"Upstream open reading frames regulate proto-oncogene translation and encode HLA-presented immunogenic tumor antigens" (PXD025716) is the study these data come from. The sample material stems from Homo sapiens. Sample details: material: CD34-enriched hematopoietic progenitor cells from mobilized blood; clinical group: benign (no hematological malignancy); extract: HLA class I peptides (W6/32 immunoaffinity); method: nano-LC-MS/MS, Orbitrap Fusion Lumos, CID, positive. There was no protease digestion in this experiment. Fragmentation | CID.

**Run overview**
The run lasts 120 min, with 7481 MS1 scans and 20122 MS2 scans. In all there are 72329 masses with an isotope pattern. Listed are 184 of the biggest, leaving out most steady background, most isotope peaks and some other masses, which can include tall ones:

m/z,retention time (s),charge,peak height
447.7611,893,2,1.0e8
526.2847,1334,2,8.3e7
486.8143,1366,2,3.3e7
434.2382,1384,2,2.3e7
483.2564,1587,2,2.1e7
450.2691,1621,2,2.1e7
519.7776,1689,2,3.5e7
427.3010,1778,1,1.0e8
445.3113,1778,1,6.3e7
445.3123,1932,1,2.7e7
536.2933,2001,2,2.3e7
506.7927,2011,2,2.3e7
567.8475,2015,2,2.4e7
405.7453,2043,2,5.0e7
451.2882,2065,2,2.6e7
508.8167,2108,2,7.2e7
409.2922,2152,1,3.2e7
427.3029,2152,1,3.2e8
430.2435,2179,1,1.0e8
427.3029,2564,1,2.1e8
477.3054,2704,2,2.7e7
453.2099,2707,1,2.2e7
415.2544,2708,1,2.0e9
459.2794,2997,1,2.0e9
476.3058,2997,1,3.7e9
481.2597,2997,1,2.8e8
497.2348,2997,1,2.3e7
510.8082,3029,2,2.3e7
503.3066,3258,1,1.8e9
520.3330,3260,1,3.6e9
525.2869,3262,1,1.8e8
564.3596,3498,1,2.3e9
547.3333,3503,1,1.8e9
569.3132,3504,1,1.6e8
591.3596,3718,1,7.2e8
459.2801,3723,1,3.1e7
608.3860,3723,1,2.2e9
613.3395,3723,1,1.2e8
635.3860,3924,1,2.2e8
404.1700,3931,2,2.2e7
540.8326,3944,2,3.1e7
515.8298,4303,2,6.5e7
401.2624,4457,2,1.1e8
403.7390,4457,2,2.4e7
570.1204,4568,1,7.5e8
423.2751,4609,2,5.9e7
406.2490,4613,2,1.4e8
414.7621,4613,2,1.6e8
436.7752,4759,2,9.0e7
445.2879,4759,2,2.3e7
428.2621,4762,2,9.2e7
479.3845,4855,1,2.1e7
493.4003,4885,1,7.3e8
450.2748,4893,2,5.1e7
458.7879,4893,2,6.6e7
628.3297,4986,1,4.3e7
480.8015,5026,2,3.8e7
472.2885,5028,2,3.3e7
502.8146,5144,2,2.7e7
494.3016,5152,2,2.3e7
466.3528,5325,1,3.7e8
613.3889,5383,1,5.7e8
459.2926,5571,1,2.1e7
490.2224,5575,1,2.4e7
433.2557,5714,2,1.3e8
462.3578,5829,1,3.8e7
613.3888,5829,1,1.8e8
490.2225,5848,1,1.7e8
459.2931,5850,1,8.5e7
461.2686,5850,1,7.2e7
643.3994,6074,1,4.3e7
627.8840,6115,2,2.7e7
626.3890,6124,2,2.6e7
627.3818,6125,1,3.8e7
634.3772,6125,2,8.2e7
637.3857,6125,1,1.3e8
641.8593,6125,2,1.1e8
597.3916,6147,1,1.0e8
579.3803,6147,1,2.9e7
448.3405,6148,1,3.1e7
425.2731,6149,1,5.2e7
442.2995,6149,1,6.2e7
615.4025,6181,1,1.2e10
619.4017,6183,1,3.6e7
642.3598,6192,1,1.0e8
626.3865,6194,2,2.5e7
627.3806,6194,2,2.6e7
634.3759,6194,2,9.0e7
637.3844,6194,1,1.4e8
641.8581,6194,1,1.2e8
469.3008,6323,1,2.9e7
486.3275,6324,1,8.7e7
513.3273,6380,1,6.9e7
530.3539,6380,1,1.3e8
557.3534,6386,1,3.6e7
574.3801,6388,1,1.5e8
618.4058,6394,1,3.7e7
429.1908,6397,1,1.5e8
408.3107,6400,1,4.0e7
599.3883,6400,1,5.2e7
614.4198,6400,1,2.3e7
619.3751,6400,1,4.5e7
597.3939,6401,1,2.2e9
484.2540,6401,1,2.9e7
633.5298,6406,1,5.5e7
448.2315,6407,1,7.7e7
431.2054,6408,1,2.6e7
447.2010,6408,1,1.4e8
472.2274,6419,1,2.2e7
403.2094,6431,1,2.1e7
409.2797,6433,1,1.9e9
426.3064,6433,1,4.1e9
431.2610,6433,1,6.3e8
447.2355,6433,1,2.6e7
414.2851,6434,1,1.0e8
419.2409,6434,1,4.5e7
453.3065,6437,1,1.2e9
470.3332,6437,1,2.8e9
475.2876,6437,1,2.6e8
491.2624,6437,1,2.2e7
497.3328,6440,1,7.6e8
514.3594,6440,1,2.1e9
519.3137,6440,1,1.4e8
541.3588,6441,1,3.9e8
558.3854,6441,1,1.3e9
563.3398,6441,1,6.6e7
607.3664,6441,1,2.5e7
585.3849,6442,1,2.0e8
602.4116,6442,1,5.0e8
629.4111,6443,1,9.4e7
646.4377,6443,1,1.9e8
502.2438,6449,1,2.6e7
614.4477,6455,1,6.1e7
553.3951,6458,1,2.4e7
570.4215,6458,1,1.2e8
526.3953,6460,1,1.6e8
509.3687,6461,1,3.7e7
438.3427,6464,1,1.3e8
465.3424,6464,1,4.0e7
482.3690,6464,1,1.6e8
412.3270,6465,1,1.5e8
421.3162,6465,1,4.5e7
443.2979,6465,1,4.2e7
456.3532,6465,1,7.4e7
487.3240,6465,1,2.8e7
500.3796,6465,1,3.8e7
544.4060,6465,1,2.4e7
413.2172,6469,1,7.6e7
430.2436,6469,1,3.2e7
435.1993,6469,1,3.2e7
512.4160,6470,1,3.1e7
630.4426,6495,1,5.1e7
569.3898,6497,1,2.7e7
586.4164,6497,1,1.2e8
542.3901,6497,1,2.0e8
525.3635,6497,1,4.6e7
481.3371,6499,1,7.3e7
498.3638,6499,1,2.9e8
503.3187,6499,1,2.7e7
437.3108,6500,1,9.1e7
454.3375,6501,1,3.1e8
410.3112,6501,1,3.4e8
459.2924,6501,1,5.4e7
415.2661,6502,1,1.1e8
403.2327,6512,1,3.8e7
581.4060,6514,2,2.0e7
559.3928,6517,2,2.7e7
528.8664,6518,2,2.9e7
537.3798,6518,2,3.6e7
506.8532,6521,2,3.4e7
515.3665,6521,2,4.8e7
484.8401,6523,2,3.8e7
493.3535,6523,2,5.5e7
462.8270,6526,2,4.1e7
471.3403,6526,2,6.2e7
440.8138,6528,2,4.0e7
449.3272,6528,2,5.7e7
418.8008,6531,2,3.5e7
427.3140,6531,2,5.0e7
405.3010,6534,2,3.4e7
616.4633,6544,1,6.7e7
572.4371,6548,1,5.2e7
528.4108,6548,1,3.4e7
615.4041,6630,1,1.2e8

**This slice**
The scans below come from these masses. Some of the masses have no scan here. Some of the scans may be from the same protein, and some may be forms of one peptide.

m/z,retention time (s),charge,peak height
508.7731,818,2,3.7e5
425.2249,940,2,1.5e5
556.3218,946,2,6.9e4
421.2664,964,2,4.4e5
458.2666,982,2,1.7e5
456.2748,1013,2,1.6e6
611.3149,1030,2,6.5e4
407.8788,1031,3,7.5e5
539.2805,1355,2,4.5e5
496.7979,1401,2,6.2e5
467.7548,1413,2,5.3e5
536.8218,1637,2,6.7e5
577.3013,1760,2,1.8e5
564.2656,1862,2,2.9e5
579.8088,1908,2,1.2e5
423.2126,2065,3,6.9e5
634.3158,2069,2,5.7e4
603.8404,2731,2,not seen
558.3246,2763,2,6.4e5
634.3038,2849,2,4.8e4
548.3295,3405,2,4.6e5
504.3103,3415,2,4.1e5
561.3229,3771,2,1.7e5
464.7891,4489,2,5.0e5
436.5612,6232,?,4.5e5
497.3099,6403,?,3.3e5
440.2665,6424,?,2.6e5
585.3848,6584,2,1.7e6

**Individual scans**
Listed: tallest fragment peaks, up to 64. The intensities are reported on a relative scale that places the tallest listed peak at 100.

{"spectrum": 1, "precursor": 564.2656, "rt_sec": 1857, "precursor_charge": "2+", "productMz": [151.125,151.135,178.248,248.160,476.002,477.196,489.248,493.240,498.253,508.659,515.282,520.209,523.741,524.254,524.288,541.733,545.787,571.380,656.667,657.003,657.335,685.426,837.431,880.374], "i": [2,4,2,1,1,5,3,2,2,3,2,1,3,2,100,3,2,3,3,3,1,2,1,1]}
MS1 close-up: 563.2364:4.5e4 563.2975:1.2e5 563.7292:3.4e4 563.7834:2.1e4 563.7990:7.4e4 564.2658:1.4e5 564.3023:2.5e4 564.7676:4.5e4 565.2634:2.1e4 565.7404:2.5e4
Matched peaks: -
Hits: not identified

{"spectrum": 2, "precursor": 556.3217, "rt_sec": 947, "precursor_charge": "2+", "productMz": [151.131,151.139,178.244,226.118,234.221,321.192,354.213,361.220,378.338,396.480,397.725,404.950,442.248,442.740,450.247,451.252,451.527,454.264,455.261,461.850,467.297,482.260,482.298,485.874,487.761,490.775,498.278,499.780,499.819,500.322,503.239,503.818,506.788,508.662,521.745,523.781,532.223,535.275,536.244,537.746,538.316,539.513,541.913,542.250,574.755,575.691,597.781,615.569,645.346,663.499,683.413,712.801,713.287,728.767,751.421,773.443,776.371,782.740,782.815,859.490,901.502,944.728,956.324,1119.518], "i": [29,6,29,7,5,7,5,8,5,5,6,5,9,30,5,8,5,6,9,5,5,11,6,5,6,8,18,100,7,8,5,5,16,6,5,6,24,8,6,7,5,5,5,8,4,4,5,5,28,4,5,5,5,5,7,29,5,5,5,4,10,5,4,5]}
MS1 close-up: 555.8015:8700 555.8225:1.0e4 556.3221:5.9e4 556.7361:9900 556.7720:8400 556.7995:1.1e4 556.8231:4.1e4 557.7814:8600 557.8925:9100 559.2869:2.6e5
Matched peaks:
* 226.118 = internal-PQ
* 321.192 = b(3)-H2O
* 354.213 = internal-PQK
* 361.220 = y(3)
* 442.248 = y(7)-H2O++
* 442.740 = y(7)-NH3++
* 451.252 = y(7)++
* 454.264 = b(7)++
* 467.297 = b(4)
* 490.775 = y(8)-H2O++
* 498.278 = y(4)
* 499.780 = y(8)++
* 645.346 = y(5)
* 751.421 = b(6)
* 773.443 = y(6)
* 901.502 = y(7)
Hits:
* IPQKFHRSV [99%]
Protein: Vigilin (HDLBP, Q00341)

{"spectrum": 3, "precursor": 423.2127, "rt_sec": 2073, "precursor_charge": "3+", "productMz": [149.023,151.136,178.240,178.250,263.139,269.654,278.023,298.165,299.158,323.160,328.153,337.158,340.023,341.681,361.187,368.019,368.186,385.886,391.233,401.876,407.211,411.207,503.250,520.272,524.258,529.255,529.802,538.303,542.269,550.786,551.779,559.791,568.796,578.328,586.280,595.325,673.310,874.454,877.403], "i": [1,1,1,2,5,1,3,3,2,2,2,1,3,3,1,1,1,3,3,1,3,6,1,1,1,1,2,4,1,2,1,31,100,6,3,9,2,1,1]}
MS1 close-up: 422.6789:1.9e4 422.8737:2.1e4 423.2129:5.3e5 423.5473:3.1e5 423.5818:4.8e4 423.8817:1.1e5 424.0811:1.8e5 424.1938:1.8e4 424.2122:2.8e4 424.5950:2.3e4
Matched peaks:
* 263.139 = y(2)
* 269.654 = y(4)++
* 298.165 = y(5)++
* 328.153 = b(7)-H2O++
* 337.158 = b(7)++
* 341.681 = y(6)++
* 361.187 = y(7)-H2O++
* 391.233 = y(3)
* 503.250 = b(10)++
* 520.272 = y(10)++
* 529.255 = b(5)
* 538.303 = y(4)
* 542.269 = internal-PRGSGS
* 551.779 = b(11)++
* 559.791 = y(11)-H2O++
* 568.796 = y(11)++
* 586.280 = b(6)
* 595.325 = y(5)
* 673.310 = b(7)
* 877.403 = b(9)
Hits:
* MPRGSGSGFKPF [99%]
Protein: SAFB-like transcription modulator (SLTM, Q9NWH9)

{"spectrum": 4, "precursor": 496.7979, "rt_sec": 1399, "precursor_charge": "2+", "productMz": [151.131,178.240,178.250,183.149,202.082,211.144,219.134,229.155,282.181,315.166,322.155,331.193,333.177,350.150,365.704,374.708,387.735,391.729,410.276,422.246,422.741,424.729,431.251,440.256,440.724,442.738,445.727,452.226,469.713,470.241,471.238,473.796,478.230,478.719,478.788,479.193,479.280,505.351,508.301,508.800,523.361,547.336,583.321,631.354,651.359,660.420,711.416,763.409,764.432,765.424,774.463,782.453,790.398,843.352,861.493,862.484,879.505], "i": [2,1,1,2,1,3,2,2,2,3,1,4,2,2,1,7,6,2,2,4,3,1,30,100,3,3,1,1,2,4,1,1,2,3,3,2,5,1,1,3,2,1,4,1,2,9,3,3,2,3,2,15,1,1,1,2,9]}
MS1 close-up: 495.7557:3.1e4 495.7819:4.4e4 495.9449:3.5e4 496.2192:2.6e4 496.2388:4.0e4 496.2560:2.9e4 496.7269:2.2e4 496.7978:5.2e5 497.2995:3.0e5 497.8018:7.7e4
Matched peaks:
* 183.149 = a(2)
* 202.082 = internal-NS
* 211.144 = b(2)
* 219.134 = y(2)
* 282.181 = b(3)
* 315.166 = y(3)-H2O
* 333.177 = y(3)
* 387.735 = b(7)++
* 391.729 = y(7)++
* 410.276 = b(4)
* 422.246 = b(8)-H2O++
* 422.741 = b(8)-NH3++
* 431.251 = b(8)++
* 440.256 = y(8)++
* 452.226 = y(4)-H2O
* 470.241 = y(4)
* 505.351 = b(5)-H2O
* 523.361 = b(5)
* 547.336 = internal-PAKLH
* 583.321 = y(5)
* 660.420 = b(6)
* 711.416 = y(6)
* 765.424 = y(7)-NH3
* 774.463 = b(7)
* 782.453 = y(7)
* 861.493 = b(8)
* 862.484 = y(8)-NH3
* 879.505 = y(8)
Hits:
* IPAKLHNSL [99%]
Protein: Vigilin (HDLBP, Q00341)

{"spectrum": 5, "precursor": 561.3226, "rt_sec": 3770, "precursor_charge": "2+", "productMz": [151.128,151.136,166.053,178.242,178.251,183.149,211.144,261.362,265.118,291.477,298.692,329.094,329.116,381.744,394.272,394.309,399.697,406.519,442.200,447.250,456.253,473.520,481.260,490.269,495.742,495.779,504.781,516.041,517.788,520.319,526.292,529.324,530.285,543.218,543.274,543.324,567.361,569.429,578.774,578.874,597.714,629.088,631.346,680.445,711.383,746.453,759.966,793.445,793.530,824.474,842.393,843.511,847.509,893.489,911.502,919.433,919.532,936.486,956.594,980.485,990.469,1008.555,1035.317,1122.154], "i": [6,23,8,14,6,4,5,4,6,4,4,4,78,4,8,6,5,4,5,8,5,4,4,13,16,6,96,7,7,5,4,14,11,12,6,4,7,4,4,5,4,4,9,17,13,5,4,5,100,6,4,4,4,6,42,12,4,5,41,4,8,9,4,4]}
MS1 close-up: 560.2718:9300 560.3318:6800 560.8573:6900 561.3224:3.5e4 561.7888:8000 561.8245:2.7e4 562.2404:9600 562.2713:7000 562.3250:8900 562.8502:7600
Matched peaks:
* 166.053 = y(1)
* 183.149 = a(2)
* 211.144 = b(2)
* 265.118 = y(2)-CH4SO
* 329.116 = y(2)
* 442.200 = y(3)
* 447.250 = y(7)-H2O++
* 456.253 = y(7)++
* 495.779 = y(8)-H2O++
* 504.781 = y(8)++
* 529.324 = parent-CH4SO++
* 567.361 = b(5)
* 680.445 = b(6)
* 711.383 = y(5)
* 793.530 = b(7)
* 824.474 = y(6)
* 847.509 = y(7)-CH4SO
* 893.489 = y(7)-H2O
* 911.502 = y(7)
* 956.594 = b(8)
* 1008.555 = y(8)
Hits:
* LPSLRILYM(+15.99) [99%]
Protein: Cytochrome c oxidase subunit 2 (MT-CO2, P00403)

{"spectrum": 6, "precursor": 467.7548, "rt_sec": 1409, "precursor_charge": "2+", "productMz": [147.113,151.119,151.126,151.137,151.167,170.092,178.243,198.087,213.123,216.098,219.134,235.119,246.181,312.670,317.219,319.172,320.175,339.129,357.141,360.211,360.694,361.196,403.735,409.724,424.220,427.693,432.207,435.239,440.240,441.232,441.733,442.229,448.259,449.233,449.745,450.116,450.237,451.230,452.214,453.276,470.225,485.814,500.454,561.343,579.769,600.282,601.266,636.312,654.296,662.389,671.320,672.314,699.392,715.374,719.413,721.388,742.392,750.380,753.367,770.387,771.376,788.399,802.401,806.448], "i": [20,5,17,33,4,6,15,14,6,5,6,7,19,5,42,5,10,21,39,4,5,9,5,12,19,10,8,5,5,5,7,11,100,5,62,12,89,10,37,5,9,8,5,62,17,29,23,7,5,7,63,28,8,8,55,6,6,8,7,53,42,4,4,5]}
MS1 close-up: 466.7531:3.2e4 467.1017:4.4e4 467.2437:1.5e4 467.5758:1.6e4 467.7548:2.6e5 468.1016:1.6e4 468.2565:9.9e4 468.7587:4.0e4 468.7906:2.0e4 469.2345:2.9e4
Matched peaks:
* 147.113 = y(1)
* 198.087 = b(2)-H2O
* 216.098 = b(2)
* 246.181 = y(2)
* 317.219 = y(3)
* 357.141 = b(4)-NH3
* 360.211 = y(7)++
* 448.259 = y(4)
* 470.225 = b(5)-NH3
* 561.343 = y(5)
* 600.282 = b(6)-H2O
* 601.266 = b(6)-NH3
* 662.389 = y(6)
* 671.320 = b(7)-H2O
* 719.413 = y(7)
* 770.387 = b(8)-H2O
* 771.376 = b(8)-NH3
* 788.399 = b(8)
* 806.448 = y(8)
Hits:
* QSGTIMAVK [99%]
Protein: Dual specificity mitogen-activated protein kinase kinase 3 (MAP2K3, P46734)

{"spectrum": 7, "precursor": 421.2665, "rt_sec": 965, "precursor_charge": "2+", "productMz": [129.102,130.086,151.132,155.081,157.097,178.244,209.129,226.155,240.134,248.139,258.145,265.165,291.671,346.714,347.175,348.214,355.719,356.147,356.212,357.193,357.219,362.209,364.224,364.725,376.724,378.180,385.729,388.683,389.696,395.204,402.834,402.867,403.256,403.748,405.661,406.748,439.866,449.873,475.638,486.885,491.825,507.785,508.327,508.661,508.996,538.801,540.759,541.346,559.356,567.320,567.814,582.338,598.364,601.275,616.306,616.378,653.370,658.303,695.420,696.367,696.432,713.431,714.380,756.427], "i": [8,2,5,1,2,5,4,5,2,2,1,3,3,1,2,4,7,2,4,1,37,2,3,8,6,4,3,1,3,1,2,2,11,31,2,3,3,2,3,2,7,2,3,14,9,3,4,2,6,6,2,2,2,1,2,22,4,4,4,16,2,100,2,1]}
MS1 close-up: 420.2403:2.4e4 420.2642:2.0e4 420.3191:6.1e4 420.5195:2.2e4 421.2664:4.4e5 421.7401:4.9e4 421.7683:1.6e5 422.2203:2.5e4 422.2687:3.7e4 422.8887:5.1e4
Matched peaks:
* 129.102 = y(1)-H2O
* 130.086 = y(1)-NH3
* 155.081 = internal-PG
* 157.097 = internal-GV
* 209.129 = b(2)-NH3
* 226.155 = b(2)
* 265.165 = b(3)-H2O
* 348.214 = b(7)++
* 357.219 = y(7)++
* 559.356 = y(5)
* 567.320 = b(6)
* 616.378 = y(6)
* 695.420 = b(7)
* 713.431 = y(7)
Hits:
* KPGVQGKK [99%]
Protein: Neurogenic locus notch homolog protein 1 (NOTCH1, P46531)

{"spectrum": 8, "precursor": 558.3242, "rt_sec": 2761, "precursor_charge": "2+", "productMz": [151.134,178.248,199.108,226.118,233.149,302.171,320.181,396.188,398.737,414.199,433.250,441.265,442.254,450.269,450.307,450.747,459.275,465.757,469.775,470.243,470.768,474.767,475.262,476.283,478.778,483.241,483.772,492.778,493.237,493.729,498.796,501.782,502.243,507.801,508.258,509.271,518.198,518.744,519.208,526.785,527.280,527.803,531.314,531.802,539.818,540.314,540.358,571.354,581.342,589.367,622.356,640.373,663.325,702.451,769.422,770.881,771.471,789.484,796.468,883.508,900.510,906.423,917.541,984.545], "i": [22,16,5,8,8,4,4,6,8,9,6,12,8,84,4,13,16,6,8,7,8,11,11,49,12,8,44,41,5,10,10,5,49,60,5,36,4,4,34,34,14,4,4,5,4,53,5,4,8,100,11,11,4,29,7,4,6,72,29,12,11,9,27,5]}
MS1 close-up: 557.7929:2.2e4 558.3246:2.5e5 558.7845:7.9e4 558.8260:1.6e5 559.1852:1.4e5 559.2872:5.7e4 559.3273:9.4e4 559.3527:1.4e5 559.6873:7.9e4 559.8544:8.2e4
Matched peaks:
* 199.108 = b(2)
* 226.118 = internal-PQ
* 233.149 = y(2)
* 302.171 = y(3)-H2O
* 320.181 = y(3)
* 396.188 = b(4)-H2O
* 398.737 = b(7)++
* 414.199 = b(4)
* 433.250 = b(8)-H2O++
* 442.254 = b(8)++
* 450.269 = y(8)-H2O++
* 459.275 = y(8)++
* 476.283 = y(4)
* 483.772 = b(9)-H2O++
* 492.778 = b(9)++
* 498.796 = y(9)-H2O++
* 507.801 = y(9)++
* 509.271 = b(5)-H2O
* 527.280 = b(5)
* 571.354 = y(5)-H2O
* 589.367 = y(5)
* 622.356 = b(6)-H2O
* 640.373 = b(6)
* 702.451 = y(6)
* 771.471 = y(7)-H2O
* 789.484 = y(7)
* 796.468 = b(7)
* 883.508 = b(8)
* 900.510 = y(8)-NH3
* 917.541 = y(8)
* 984.545 = b(9)
Hits:
* TPQSILRSTL [99%]
Protein: Protein ELYS (AHCTF1, Q8WYP5)

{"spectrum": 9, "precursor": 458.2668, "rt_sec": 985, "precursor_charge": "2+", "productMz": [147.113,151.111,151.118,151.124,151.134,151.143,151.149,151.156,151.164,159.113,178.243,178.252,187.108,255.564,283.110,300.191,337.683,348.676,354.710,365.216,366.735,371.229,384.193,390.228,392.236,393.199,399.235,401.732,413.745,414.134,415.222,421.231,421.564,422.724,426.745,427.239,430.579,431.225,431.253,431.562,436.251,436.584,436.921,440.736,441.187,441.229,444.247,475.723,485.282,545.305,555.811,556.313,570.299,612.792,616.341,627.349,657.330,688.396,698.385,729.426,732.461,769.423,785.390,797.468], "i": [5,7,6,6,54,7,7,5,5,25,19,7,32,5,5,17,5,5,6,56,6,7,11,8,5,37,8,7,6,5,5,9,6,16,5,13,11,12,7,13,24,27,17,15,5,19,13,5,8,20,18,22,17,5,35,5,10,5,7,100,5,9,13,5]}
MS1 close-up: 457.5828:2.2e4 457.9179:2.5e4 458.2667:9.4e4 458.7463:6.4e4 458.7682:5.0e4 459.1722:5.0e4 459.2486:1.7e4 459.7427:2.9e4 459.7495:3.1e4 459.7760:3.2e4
Matched peaks:
* 147.113 = y(1)
* 159.113 = a(2)
* 187.108 = b(2)
* 300.191 = b(3)
* 365.216 = y(7)++
* 371.229 = b(4)
* 399.235 = y(4)-H2O
* 545.305 = y(5)
* 616.341 = y(6)
* 627.349 = b(6)
* 698.385 = b(7)
* 729.426 = y(7)
* 769.423 = b(8)
Hits:
* SVLAQQAAK [99%]
Protein: Ragulator complex protein LAMTOR5 (LAMTOR5, O43504)

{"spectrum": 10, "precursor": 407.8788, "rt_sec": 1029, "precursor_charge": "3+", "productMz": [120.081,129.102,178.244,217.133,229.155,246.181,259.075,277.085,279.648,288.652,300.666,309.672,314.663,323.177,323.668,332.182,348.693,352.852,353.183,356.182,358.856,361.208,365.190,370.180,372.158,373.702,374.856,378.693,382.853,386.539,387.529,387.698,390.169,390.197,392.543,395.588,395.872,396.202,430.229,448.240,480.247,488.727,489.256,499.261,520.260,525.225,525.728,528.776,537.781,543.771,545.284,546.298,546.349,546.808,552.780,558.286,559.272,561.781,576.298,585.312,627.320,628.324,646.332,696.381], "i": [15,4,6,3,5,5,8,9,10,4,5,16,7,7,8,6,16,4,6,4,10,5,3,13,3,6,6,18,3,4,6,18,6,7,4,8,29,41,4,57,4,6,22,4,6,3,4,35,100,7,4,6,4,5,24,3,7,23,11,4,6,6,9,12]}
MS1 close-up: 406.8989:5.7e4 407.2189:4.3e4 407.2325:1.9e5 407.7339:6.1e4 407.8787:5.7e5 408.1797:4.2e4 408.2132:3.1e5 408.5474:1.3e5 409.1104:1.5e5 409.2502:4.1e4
Matched peaks:
* 120.081 = Imm-F
* 217.133 = a(2)
* 229.155 = y(2)-NH3
* 246.181 = y(2)
* 279.648 = y(5)-H2O++
* 288.652 = y(5)++
* 314.663 = b(6)-H2O++
* 323.668 = b(6)++
* 358.856 = y(10)+++
* 361.208 = y(3)
* 378.693 = b(7)-H2O++
* 387.698 = b(7)++
* 430.229 = y(4)-H2O
* 448.240 = y(4)
* 480.247 = y(9)-H2O++
* 488.727 = b(9)++
* 489.256 = y(9)++
* 499.261 = internal-PRSGT
* 528.776 = y(10)-H2O++
* 537.781 = y(10)++
* 543.771 = b(10)-H2O++
* 545.284 = b(5)
* 552.780 = b(10)++
* 558.286 = y(5)-H2O
* 559.272 = y(5)-NH3
* 576.298 = y(5)
* 627.320 = internal-PRSGTQ
* 628.324 = b(6)-H2O
* 646.332 = b(6)
Hits:
* FPRSGTQSDKV [99%]
Protein: Vigilin (HDLBP, Q00341)

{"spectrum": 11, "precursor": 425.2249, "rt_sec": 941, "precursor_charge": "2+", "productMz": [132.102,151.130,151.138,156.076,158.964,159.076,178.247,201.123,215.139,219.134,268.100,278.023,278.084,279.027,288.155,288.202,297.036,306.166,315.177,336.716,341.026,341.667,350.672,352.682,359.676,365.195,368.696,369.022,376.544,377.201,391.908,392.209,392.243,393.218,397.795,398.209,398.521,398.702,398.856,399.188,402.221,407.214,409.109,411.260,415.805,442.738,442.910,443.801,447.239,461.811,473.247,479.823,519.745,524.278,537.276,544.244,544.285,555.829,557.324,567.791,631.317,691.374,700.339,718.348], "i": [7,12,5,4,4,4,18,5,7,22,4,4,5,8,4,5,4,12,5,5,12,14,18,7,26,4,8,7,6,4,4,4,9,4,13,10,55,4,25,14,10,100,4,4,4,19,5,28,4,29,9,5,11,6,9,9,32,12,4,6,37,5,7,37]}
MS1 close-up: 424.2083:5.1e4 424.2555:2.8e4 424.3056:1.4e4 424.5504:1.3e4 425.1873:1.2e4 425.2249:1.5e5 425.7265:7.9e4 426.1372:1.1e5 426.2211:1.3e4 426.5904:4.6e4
Matched peaks:
* 132.102 = y(1)
* 159.076 = b(2)
* 201.123 = y(2)-H2O
* 219.134 = y(2)
* 288.155 = y(3)-H2O
* 306.166 = y(3)
* 315.177 = b(3)
* 350.672 = b(8)-H2O++
* 359.676 = b(8)++
* 377.201 = y(4)
* 473.247 = b(5)
* 544.285 = b(6)
* 631.317 = b(7)
* 691.374 = y(7)
* 700.339 = b(8)-H2O
* 718.348 = b(8)
Hits:
* SARSAASSL [99%]
Protein: Nuclear protein MDM1 (MDM1, Q8TC05)

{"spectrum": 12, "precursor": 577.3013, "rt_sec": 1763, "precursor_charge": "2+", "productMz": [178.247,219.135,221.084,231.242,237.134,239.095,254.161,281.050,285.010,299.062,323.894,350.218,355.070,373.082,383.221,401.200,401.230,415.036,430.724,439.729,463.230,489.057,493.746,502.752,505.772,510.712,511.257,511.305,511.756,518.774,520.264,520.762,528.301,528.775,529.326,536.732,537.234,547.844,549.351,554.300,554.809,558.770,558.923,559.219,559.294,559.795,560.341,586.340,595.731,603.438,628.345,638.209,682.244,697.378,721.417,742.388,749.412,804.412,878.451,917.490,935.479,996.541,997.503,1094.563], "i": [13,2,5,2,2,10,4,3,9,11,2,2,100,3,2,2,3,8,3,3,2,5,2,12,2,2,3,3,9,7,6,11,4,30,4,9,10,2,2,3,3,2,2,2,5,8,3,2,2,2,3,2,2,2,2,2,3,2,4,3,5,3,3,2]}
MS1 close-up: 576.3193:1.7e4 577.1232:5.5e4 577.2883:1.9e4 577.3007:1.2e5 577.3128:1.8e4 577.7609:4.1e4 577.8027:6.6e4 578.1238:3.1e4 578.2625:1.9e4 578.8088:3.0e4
Matched peaks:
* 219.135 = y(2)
* 237.134 = b(2)-NH3
* 254.161 = b(2)
* 383.221 = b(3)-H2O
* 401.230 = b(3)
* 430.724 = b(7)-H2O++
* 439.729 = b(7)++
* 502.752 = b(9)-H2O++
* 511.756 = b(9)++
* 529.326 = b(4)
* 586.340 = b(5)
* 721.417 = a(6)
* 749.412 = b(6)
* 878.451 = b(7)
* 935.479 = b(8)
* 997.503 = y(9)
Hits:
* RPFKGYEGSL [99%]
Protein: RNA-binding protein with multiple splicing (RBPMS, Q93062) (or a close relative)

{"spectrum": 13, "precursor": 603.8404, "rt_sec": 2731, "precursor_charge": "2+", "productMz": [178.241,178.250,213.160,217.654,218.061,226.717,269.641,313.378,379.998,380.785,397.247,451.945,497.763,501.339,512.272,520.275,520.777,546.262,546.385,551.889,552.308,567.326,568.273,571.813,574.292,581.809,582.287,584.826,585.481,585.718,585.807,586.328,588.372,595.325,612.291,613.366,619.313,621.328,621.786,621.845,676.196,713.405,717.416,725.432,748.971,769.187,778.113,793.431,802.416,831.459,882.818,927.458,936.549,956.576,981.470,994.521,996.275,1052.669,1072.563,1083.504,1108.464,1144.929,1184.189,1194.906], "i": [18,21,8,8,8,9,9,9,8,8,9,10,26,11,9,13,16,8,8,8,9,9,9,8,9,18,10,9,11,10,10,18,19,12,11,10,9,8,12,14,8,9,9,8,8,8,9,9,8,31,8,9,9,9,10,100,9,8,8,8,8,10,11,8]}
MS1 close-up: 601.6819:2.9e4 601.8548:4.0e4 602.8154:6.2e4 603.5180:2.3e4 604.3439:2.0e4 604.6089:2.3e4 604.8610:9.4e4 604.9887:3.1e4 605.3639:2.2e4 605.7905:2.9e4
Matched peaks:
* 213.160 = b(2)
* 497.763 = y(8)++
* 501.339 = y(4)
* 588.372 = y(5)
* 595.325 = parent-NH3++
* 619.313 = b(5)
* 717.416 = y(6)
* 831.459 = y(7)
* 994.521 = y(8)
Hits:
* VLYNESLQLK [99%]
Protein: E3 ubiquitin-protein ligase BRE1A (RNF20, Q5VTR2)

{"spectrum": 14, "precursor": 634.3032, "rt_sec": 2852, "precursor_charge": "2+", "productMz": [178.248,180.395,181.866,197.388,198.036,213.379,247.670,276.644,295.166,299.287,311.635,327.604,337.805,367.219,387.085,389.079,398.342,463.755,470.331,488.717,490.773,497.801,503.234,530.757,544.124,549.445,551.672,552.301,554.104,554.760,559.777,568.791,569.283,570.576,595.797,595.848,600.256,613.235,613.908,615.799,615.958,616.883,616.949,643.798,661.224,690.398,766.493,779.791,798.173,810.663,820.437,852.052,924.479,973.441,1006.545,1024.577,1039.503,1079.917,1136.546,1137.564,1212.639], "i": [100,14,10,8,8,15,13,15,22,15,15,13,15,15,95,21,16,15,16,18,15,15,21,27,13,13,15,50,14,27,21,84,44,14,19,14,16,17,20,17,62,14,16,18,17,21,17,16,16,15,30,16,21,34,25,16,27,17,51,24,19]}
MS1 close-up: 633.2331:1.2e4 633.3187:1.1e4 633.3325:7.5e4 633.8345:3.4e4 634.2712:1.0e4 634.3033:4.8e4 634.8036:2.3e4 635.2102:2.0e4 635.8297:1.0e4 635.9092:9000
Matched peaks:
* 295.166 = y(2)
* 559.777 = y(10)-H2O++
* 924.479 = y(8)
* 973.441 = b(9)
* 1039.503 = y(9)
Hits:
* MPDSLRSGEYL [90%]
Protein: Protein ELYS (AHCTF1, Q8WYP5)

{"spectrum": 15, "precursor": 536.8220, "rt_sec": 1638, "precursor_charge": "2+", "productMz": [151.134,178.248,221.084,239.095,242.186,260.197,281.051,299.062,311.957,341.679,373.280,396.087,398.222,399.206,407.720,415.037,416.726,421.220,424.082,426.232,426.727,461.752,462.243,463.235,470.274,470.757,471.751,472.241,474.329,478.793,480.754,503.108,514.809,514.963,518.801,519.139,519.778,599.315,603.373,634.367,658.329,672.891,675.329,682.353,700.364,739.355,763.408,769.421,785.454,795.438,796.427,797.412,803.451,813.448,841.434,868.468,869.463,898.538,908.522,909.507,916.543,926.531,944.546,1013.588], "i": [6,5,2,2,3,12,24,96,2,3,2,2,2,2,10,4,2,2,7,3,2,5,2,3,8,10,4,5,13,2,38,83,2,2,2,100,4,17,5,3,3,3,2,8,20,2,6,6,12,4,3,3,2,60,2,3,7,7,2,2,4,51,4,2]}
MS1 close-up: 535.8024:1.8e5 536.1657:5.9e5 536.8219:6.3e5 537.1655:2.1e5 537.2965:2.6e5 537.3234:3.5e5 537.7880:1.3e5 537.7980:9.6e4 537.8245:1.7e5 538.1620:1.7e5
Matched peaks:
* 242.186 = y(2)-H2O
* 260.197 = y(2)
* 341.679 = b(6)-H2O++
* 373.280 = y(3)
* 398.222 = b(7)-H2O++
* 470.274 = b(4)
* 474.329 = y(4)
* 599.315 = b(5)
* 603.373 = y(5)
* 682.353 = b(6)-H2O
* 700.364 = b(6)
* 785.454 = a(7)
* 795.438 = b(7)-H2O
* 796.427 = b(7)-NH3
* 803.451 = y(7)
* 813.448 = b(7)
* 898.538 = a(8)
* 908.522 = b(8)-H2O
* 909.507 = b(8)-NH3
* 916.543 = y(8)
* 926.531 = b(8)
Hits:
* RIAEETILK [99%]
Protein: Protein FAM50B (FAM50B, Q9Y247)

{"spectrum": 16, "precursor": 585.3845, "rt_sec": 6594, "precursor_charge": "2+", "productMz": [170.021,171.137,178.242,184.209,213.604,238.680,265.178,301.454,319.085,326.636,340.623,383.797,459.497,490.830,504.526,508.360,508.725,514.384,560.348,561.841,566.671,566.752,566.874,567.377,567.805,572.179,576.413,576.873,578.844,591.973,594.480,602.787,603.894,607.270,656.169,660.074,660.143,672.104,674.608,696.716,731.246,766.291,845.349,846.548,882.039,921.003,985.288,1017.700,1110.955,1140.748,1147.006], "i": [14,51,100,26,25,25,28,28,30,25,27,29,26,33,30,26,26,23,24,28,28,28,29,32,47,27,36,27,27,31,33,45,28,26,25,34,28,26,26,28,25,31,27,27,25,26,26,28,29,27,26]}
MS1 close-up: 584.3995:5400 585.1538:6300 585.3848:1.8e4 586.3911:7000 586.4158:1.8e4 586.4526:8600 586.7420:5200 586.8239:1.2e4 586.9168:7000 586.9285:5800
Matched peaks: -
Hits: no peptide assigned

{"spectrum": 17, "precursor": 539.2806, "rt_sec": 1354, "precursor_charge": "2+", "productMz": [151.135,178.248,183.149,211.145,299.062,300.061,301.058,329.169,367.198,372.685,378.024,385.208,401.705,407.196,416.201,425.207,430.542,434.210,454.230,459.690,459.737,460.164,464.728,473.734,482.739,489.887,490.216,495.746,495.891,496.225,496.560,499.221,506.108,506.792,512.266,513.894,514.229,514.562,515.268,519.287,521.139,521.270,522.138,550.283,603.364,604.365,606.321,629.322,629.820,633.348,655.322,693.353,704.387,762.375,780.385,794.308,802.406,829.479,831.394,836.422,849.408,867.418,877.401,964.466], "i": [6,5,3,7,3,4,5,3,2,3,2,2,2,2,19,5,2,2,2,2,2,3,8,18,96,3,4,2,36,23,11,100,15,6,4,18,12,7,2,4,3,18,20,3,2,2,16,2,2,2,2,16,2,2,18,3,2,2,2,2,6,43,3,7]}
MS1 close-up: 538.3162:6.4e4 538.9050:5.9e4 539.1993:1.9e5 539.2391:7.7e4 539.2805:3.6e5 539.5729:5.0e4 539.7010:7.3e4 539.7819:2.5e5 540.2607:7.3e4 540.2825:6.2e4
Matched peaks:
* 183.149 = a(2)
* 211.145 = b(2)
* 367.198 = b(4)-H2O
* 385.208 = b(4)
* 401.705 = b(8)++
* 425.207 = y(9)-H2O++
* 434.210 = y(9)++
* 454.230 = b(5)-H2O
* 464.728 = b(10)-H2O++
* 473.734 = b(10)++
* 482.739 = y(10)++
* 519.287 = y(5)
* 606.321 = y(6)
* 693.353 = y(7)
* 762.375 = y(8)-H2O
* 780.385 = y(8)
* 802.406 = b(8)
* 849.408 = y(9)-H2O
* 867.418 = y(9)
* 964.466 = y(10)
Hits:
* LPSSSSSRGSL [99%]
Protein: Adenomatous polyposis coli protein (APC, P25054)

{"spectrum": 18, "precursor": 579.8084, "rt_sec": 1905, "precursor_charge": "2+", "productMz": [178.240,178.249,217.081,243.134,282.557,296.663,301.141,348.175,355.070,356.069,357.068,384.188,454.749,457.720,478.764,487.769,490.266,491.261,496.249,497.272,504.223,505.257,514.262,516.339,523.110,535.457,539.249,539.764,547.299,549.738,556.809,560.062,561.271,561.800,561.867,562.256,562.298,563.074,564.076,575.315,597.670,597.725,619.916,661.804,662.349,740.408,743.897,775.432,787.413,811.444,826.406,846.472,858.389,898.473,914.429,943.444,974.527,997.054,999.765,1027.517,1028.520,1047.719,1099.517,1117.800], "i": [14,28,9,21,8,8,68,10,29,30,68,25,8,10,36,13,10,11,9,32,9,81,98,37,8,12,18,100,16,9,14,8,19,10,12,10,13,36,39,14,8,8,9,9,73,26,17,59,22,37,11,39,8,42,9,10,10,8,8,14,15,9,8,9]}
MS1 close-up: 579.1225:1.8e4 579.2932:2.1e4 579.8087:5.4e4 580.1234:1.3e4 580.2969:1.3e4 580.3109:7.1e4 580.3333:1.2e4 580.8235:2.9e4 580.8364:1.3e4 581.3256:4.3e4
Matched peaks:
* 217.081 = internal-SE
* 243.134 = y(2)-H2O
* 348.175 = y(3)
* 384.188 = b(4)
* 478.764 = y(9)-H2O++
* 487.769 = y(9)++
* 497.272 = b(5)
* 505.257 = b(10)-H2O++
* 514.262 = b(10)++
* 575.315 = y(5)
* 662.349 = y(6)
* 740.408 = b(7)
* 775.432 = y(7)
* 811.444 = b(8)
* 846.472 = y(8)
* 898.473 = b(9)
* 974.527 = y(9)
* 1027.517 = b(10)
* 1028.520 = b(10) 13C
Hits:
* SPQAISRASEL [99%]
Protein: Protein ELYS (AHCTF1, Q8WYP5)

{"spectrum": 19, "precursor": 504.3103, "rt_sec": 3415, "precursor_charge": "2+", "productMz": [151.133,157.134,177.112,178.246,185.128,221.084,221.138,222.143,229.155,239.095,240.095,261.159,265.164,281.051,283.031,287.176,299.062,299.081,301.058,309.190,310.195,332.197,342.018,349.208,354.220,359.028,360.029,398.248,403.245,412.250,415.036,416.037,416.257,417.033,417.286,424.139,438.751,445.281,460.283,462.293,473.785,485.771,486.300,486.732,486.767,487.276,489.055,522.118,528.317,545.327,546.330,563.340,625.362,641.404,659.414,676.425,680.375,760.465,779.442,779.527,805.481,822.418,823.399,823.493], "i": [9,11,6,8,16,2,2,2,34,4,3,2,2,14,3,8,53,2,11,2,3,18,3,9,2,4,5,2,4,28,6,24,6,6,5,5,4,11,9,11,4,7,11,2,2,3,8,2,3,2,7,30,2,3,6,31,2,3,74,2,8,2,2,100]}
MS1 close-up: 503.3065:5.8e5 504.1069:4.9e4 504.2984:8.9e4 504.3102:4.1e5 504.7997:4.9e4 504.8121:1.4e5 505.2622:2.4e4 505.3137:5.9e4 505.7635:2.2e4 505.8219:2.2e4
Matched peaks:
* 157.134 = a(2)
* 185.128 = b(2)
* 261.159 = internal-LF
* 332.197 = b(3)
* 349.208 = y(3)
* 403.245 = y(7)-H2O++
* 412.250 = y(7)++
* 417.286 = a(4)
* 445.281 = b(4)
* 460.283 = y(8)-NH3++
* 462.293 = y(4)
* 528.317 = b(5)-H2O
* 545.327 = y(5)-H2O
* 546.330 = b(5)
* 563.340 = y(5)
* 641.404 = b(6)-H2O
* 659.414 = b(6)
* 676.425 = y(6)
* 760.465 = b(7)
* 805.481 = y(7)-H2O
* 823.493 = y(7)
Hits:
* ALFLTLTTK [99%]
Protein: Cytochrome c oxidase subunit 2 (MT-CO2, P00403)

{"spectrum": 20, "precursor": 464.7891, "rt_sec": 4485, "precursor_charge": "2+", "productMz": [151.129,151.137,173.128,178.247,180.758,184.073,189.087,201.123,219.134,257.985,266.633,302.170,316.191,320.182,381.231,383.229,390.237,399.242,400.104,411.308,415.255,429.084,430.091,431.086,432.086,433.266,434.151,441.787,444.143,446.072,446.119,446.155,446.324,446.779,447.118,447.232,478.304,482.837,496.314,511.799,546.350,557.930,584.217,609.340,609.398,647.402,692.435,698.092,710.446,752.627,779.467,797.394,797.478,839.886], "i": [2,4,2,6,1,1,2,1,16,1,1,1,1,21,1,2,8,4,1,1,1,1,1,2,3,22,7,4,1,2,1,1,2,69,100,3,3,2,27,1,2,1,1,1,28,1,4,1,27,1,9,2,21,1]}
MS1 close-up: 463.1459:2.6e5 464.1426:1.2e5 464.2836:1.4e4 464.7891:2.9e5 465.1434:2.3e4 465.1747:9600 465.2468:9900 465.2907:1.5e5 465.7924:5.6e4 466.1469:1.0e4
Matched peaks:
* 189.087 = internal-TS
* 201.123 = y(2)-H2O
* 219.134 = y(2)
* 302.170 = y(3)-H2O
* 320.182 = y(3)
* 383.229 = b(4)
* 415.255 = y(4)-H2O
* 433.266 = y(4)
* 478.304 = b(5)-H2O
* 496.314 = b(5)
* 546.350 = y(5)
* 609.398 = b(6)
* 647.402 = y(6)
* 692.435 = b(7)-H2O
* 710.446 = b(7)
* 779.467 = b(8)-H2O
* 797.478 = b(8)
Hits:
* LPATILTSL [99%]
Protein: eIF5-mimic protein 1 (BZW2, Q9Y6E2)

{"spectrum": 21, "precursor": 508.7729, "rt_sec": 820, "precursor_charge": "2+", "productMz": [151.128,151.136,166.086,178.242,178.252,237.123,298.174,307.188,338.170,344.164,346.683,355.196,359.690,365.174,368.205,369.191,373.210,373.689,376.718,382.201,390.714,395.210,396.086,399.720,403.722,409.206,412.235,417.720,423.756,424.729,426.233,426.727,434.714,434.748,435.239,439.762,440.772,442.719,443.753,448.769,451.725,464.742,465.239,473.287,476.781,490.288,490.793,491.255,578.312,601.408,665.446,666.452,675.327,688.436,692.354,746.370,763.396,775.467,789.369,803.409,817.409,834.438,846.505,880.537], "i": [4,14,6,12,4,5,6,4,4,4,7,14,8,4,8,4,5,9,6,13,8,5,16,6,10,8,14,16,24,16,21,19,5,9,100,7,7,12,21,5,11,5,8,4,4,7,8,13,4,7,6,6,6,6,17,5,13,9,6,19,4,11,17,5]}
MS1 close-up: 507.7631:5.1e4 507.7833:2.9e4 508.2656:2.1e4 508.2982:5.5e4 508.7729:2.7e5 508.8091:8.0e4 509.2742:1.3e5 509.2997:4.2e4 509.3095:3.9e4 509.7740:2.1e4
Matched peaks:
* 166.086 = y(1)
* 237.123 = y(2)
* 298.174 = b(5)++
* 307.188 = b(3)-H2O
* 338.170 = y(6)-NH3++
* 346.683 = y(6)++
* 355.196 = b(6)++
* 368.205 = internal-PRN
* 382.201 = b(7)-NH3++
* 390.714 = b(7)++
* 417.720 = b(8)-NH3++
* 424.729 = y(7)++
* 426.233 = b(8)++
* 464.742 = y(8)-NH3++
* 578.312 = y(5)
* 675.327 = y(6)-NH3
* 692.354 = y(6)
* 763.396 = b(7)-NH3
* 834.438 = b(8)-NH3
Hits:
* APRNRNAAF [99%]
Protein: YTH domain-containing family protein 1 (YTHDF1, Q9BYJ9)

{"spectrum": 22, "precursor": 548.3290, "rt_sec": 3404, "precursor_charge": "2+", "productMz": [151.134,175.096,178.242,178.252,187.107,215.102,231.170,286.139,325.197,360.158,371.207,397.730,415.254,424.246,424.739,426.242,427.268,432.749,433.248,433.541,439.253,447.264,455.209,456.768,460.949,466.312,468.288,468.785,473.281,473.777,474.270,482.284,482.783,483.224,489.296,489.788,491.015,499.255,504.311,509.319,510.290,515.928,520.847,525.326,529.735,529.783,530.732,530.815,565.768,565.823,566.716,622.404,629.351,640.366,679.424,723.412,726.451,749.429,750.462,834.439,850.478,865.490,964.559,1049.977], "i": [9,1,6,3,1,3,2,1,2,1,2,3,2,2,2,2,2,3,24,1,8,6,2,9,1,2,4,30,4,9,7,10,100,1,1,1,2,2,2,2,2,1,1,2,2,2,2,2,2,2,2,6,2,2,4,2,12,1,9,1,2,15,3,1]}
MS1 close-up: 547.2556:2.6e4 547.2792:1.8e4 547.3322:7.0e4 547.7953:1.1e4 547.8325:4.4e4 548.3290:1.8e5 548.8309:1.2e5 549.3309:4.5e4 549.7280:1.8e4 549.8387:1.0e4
Matched peaks:
* 187.107 = internal-DV-CO
* 215.102 = internal-DV
* 231.170 = y(2)
* 325.197 = b(3)
* 424.246 = b(8)-H2O++
* 424.739 = b(8)-NH3++
* 433.248 = b(8)++
* 473.777 = b(9)-H2O++
* 474.270 = b(9)-NH3++
* 482.783 = b(9)++
* 509.319 = b(5)
* 622.404 = b(6)
* 679.424 = internal-PRALLQ
* 750.462 = b(7)
* 865.490 = b(8)
* 964.559 = b(9)
Hits:
* APRALLQDVL [99%]
Protein: Carbohydrate sulfotransferase 14 (CHST14, Q8NCH0)

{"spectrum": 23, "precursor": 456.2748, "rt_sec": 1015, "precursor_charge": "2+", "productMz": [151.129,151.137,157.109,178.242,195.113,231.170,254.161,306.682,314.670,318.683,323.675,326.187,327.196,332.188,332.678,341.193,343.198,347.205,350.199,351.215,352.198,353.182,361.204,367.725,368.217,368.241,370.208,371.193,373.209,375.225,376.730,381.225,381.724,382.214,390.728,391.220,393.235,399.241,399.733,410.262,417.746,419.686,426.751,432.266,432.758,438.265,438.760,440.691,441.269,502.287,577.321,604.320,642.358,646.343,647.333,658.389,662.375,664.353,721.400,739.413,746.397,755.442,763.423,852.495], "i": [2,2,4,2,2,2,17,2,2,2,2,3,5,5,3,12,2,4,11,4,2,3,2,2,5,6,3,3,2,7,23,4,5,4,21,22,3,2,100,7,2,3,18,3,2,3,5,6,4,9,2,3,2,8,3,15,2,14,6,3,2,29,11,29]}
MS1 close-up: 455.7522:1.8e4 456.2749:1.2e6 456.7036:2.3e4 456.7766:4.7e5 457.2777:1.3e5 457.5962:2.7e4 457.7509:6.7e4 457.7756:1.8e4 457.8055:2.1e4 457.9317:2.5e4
Matched peaks:
* 231.170 = y(2)
* 254.161 = b(2)
* 332.188 = b(6)-H2O++
* 332.678 = b(6)-NH3++
* 341.193 = b(6)++
* 351.215 = internal-PRP
* 371.193 = internal-PSSV
* 381.724 = b(7)-H2O++
* 382.214 = b(7)-NH3++
* 390.728 = b(7)++
* 393.235 = b(3)-NH3
* 410.262 = b(3)
* 502.287 = y(5)
* 577.321 = b(5)-NH3
* 658.389 = y(6)
* 664.353 = b(6)-NH3
* 755.442 = y(7)
* 763.423 = b(7)-NH3
Hits:
* RPRPSSVL [99%]
Protein: Protein DEPP1 (DEPP1, Q9NTK1)

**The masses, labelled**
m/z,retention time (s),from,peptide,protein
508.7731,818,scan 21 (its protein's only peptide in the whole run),APRNRNAAF,YTHDF1 (rests on one peptide)
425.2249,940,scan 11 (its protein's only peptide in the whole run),SARSAASSL,MDM1 (rests on one peptide)
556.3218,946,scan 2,IPQKFHRSV,HDLBP
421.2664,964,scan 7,KPGVQGKK,NOTCH1
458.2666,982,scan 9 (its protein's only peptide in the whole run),SVLAQQAAK,LAMTOR5 (rests on one peptide)
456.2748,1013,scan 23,RPRPSSVL,DEPP1
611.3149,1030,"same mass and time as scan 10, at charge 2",FPRSGTQSDKV,HDLBP
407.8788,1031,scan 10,FPRSGTQSDKV,HDLBP
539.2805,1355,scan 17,LPSSSSSRGSL,APC
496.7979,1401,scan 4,IPAKLHNSL,HDLBP
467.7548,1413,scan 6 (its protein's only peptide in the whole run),QSGTIMAVK,MAP2K3 (rests on one peptide)
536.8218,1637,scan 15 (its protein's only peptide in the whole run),RIAEETILK,FAM50B (rests on one peptide)
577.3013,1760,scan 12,RPFKGYEGSL,RBPMS (or a close relative)
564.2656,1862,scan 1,unlabelled,-
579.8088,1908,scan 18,SPQAISRASEL,AHCTF1
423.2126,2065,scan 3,MPRGSGSGFKPF,SLTM
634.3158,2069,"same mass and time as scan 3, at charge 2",MPRGSGSGFKPF,SLTM
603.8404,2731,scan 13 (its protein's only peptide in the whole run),VLYNESLQLK,RNF20 (rests on one peptide)
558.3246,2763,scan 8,TPQSILRSTL,AHCTF1
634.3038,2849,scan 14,MPDSLRSGEYL,AHCTF1
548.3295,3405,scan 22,APRALLQDVL,CHST14
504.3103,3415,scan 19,ALFLTLTTK,MT-CO2
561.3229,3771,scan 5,LPSLRILYM(+15.99),MT-CO2
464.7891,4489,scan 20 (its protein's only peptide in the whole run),LPATILTSL,BZW2 (rests on one peptide)
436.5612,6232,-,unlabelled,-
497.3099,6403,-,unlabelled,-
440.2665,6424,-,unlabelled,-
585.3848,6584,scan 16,unlabelled,-

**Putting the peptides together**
- Scans 2, 4 and 10: 3 peptides of Vigilin (HDLBP, Q00341). These scans cover residues 660-668, 837-847 and 880-888 of its 1268 residues.
- Scans 5 and 19: 2 peptides of Cytochrome c oxidase subunit 2 (MT-CO2, P00403). These scans cover residues 41-49 and 78-86 of its 227 residues.
- Scans 8, 14 and 18: 3 peptides of Protein ELYS (AHCTF1, Q8WYP5). These scans cover residues 412-422, 1160-1170 and 1198-1207 of its 2266 residues.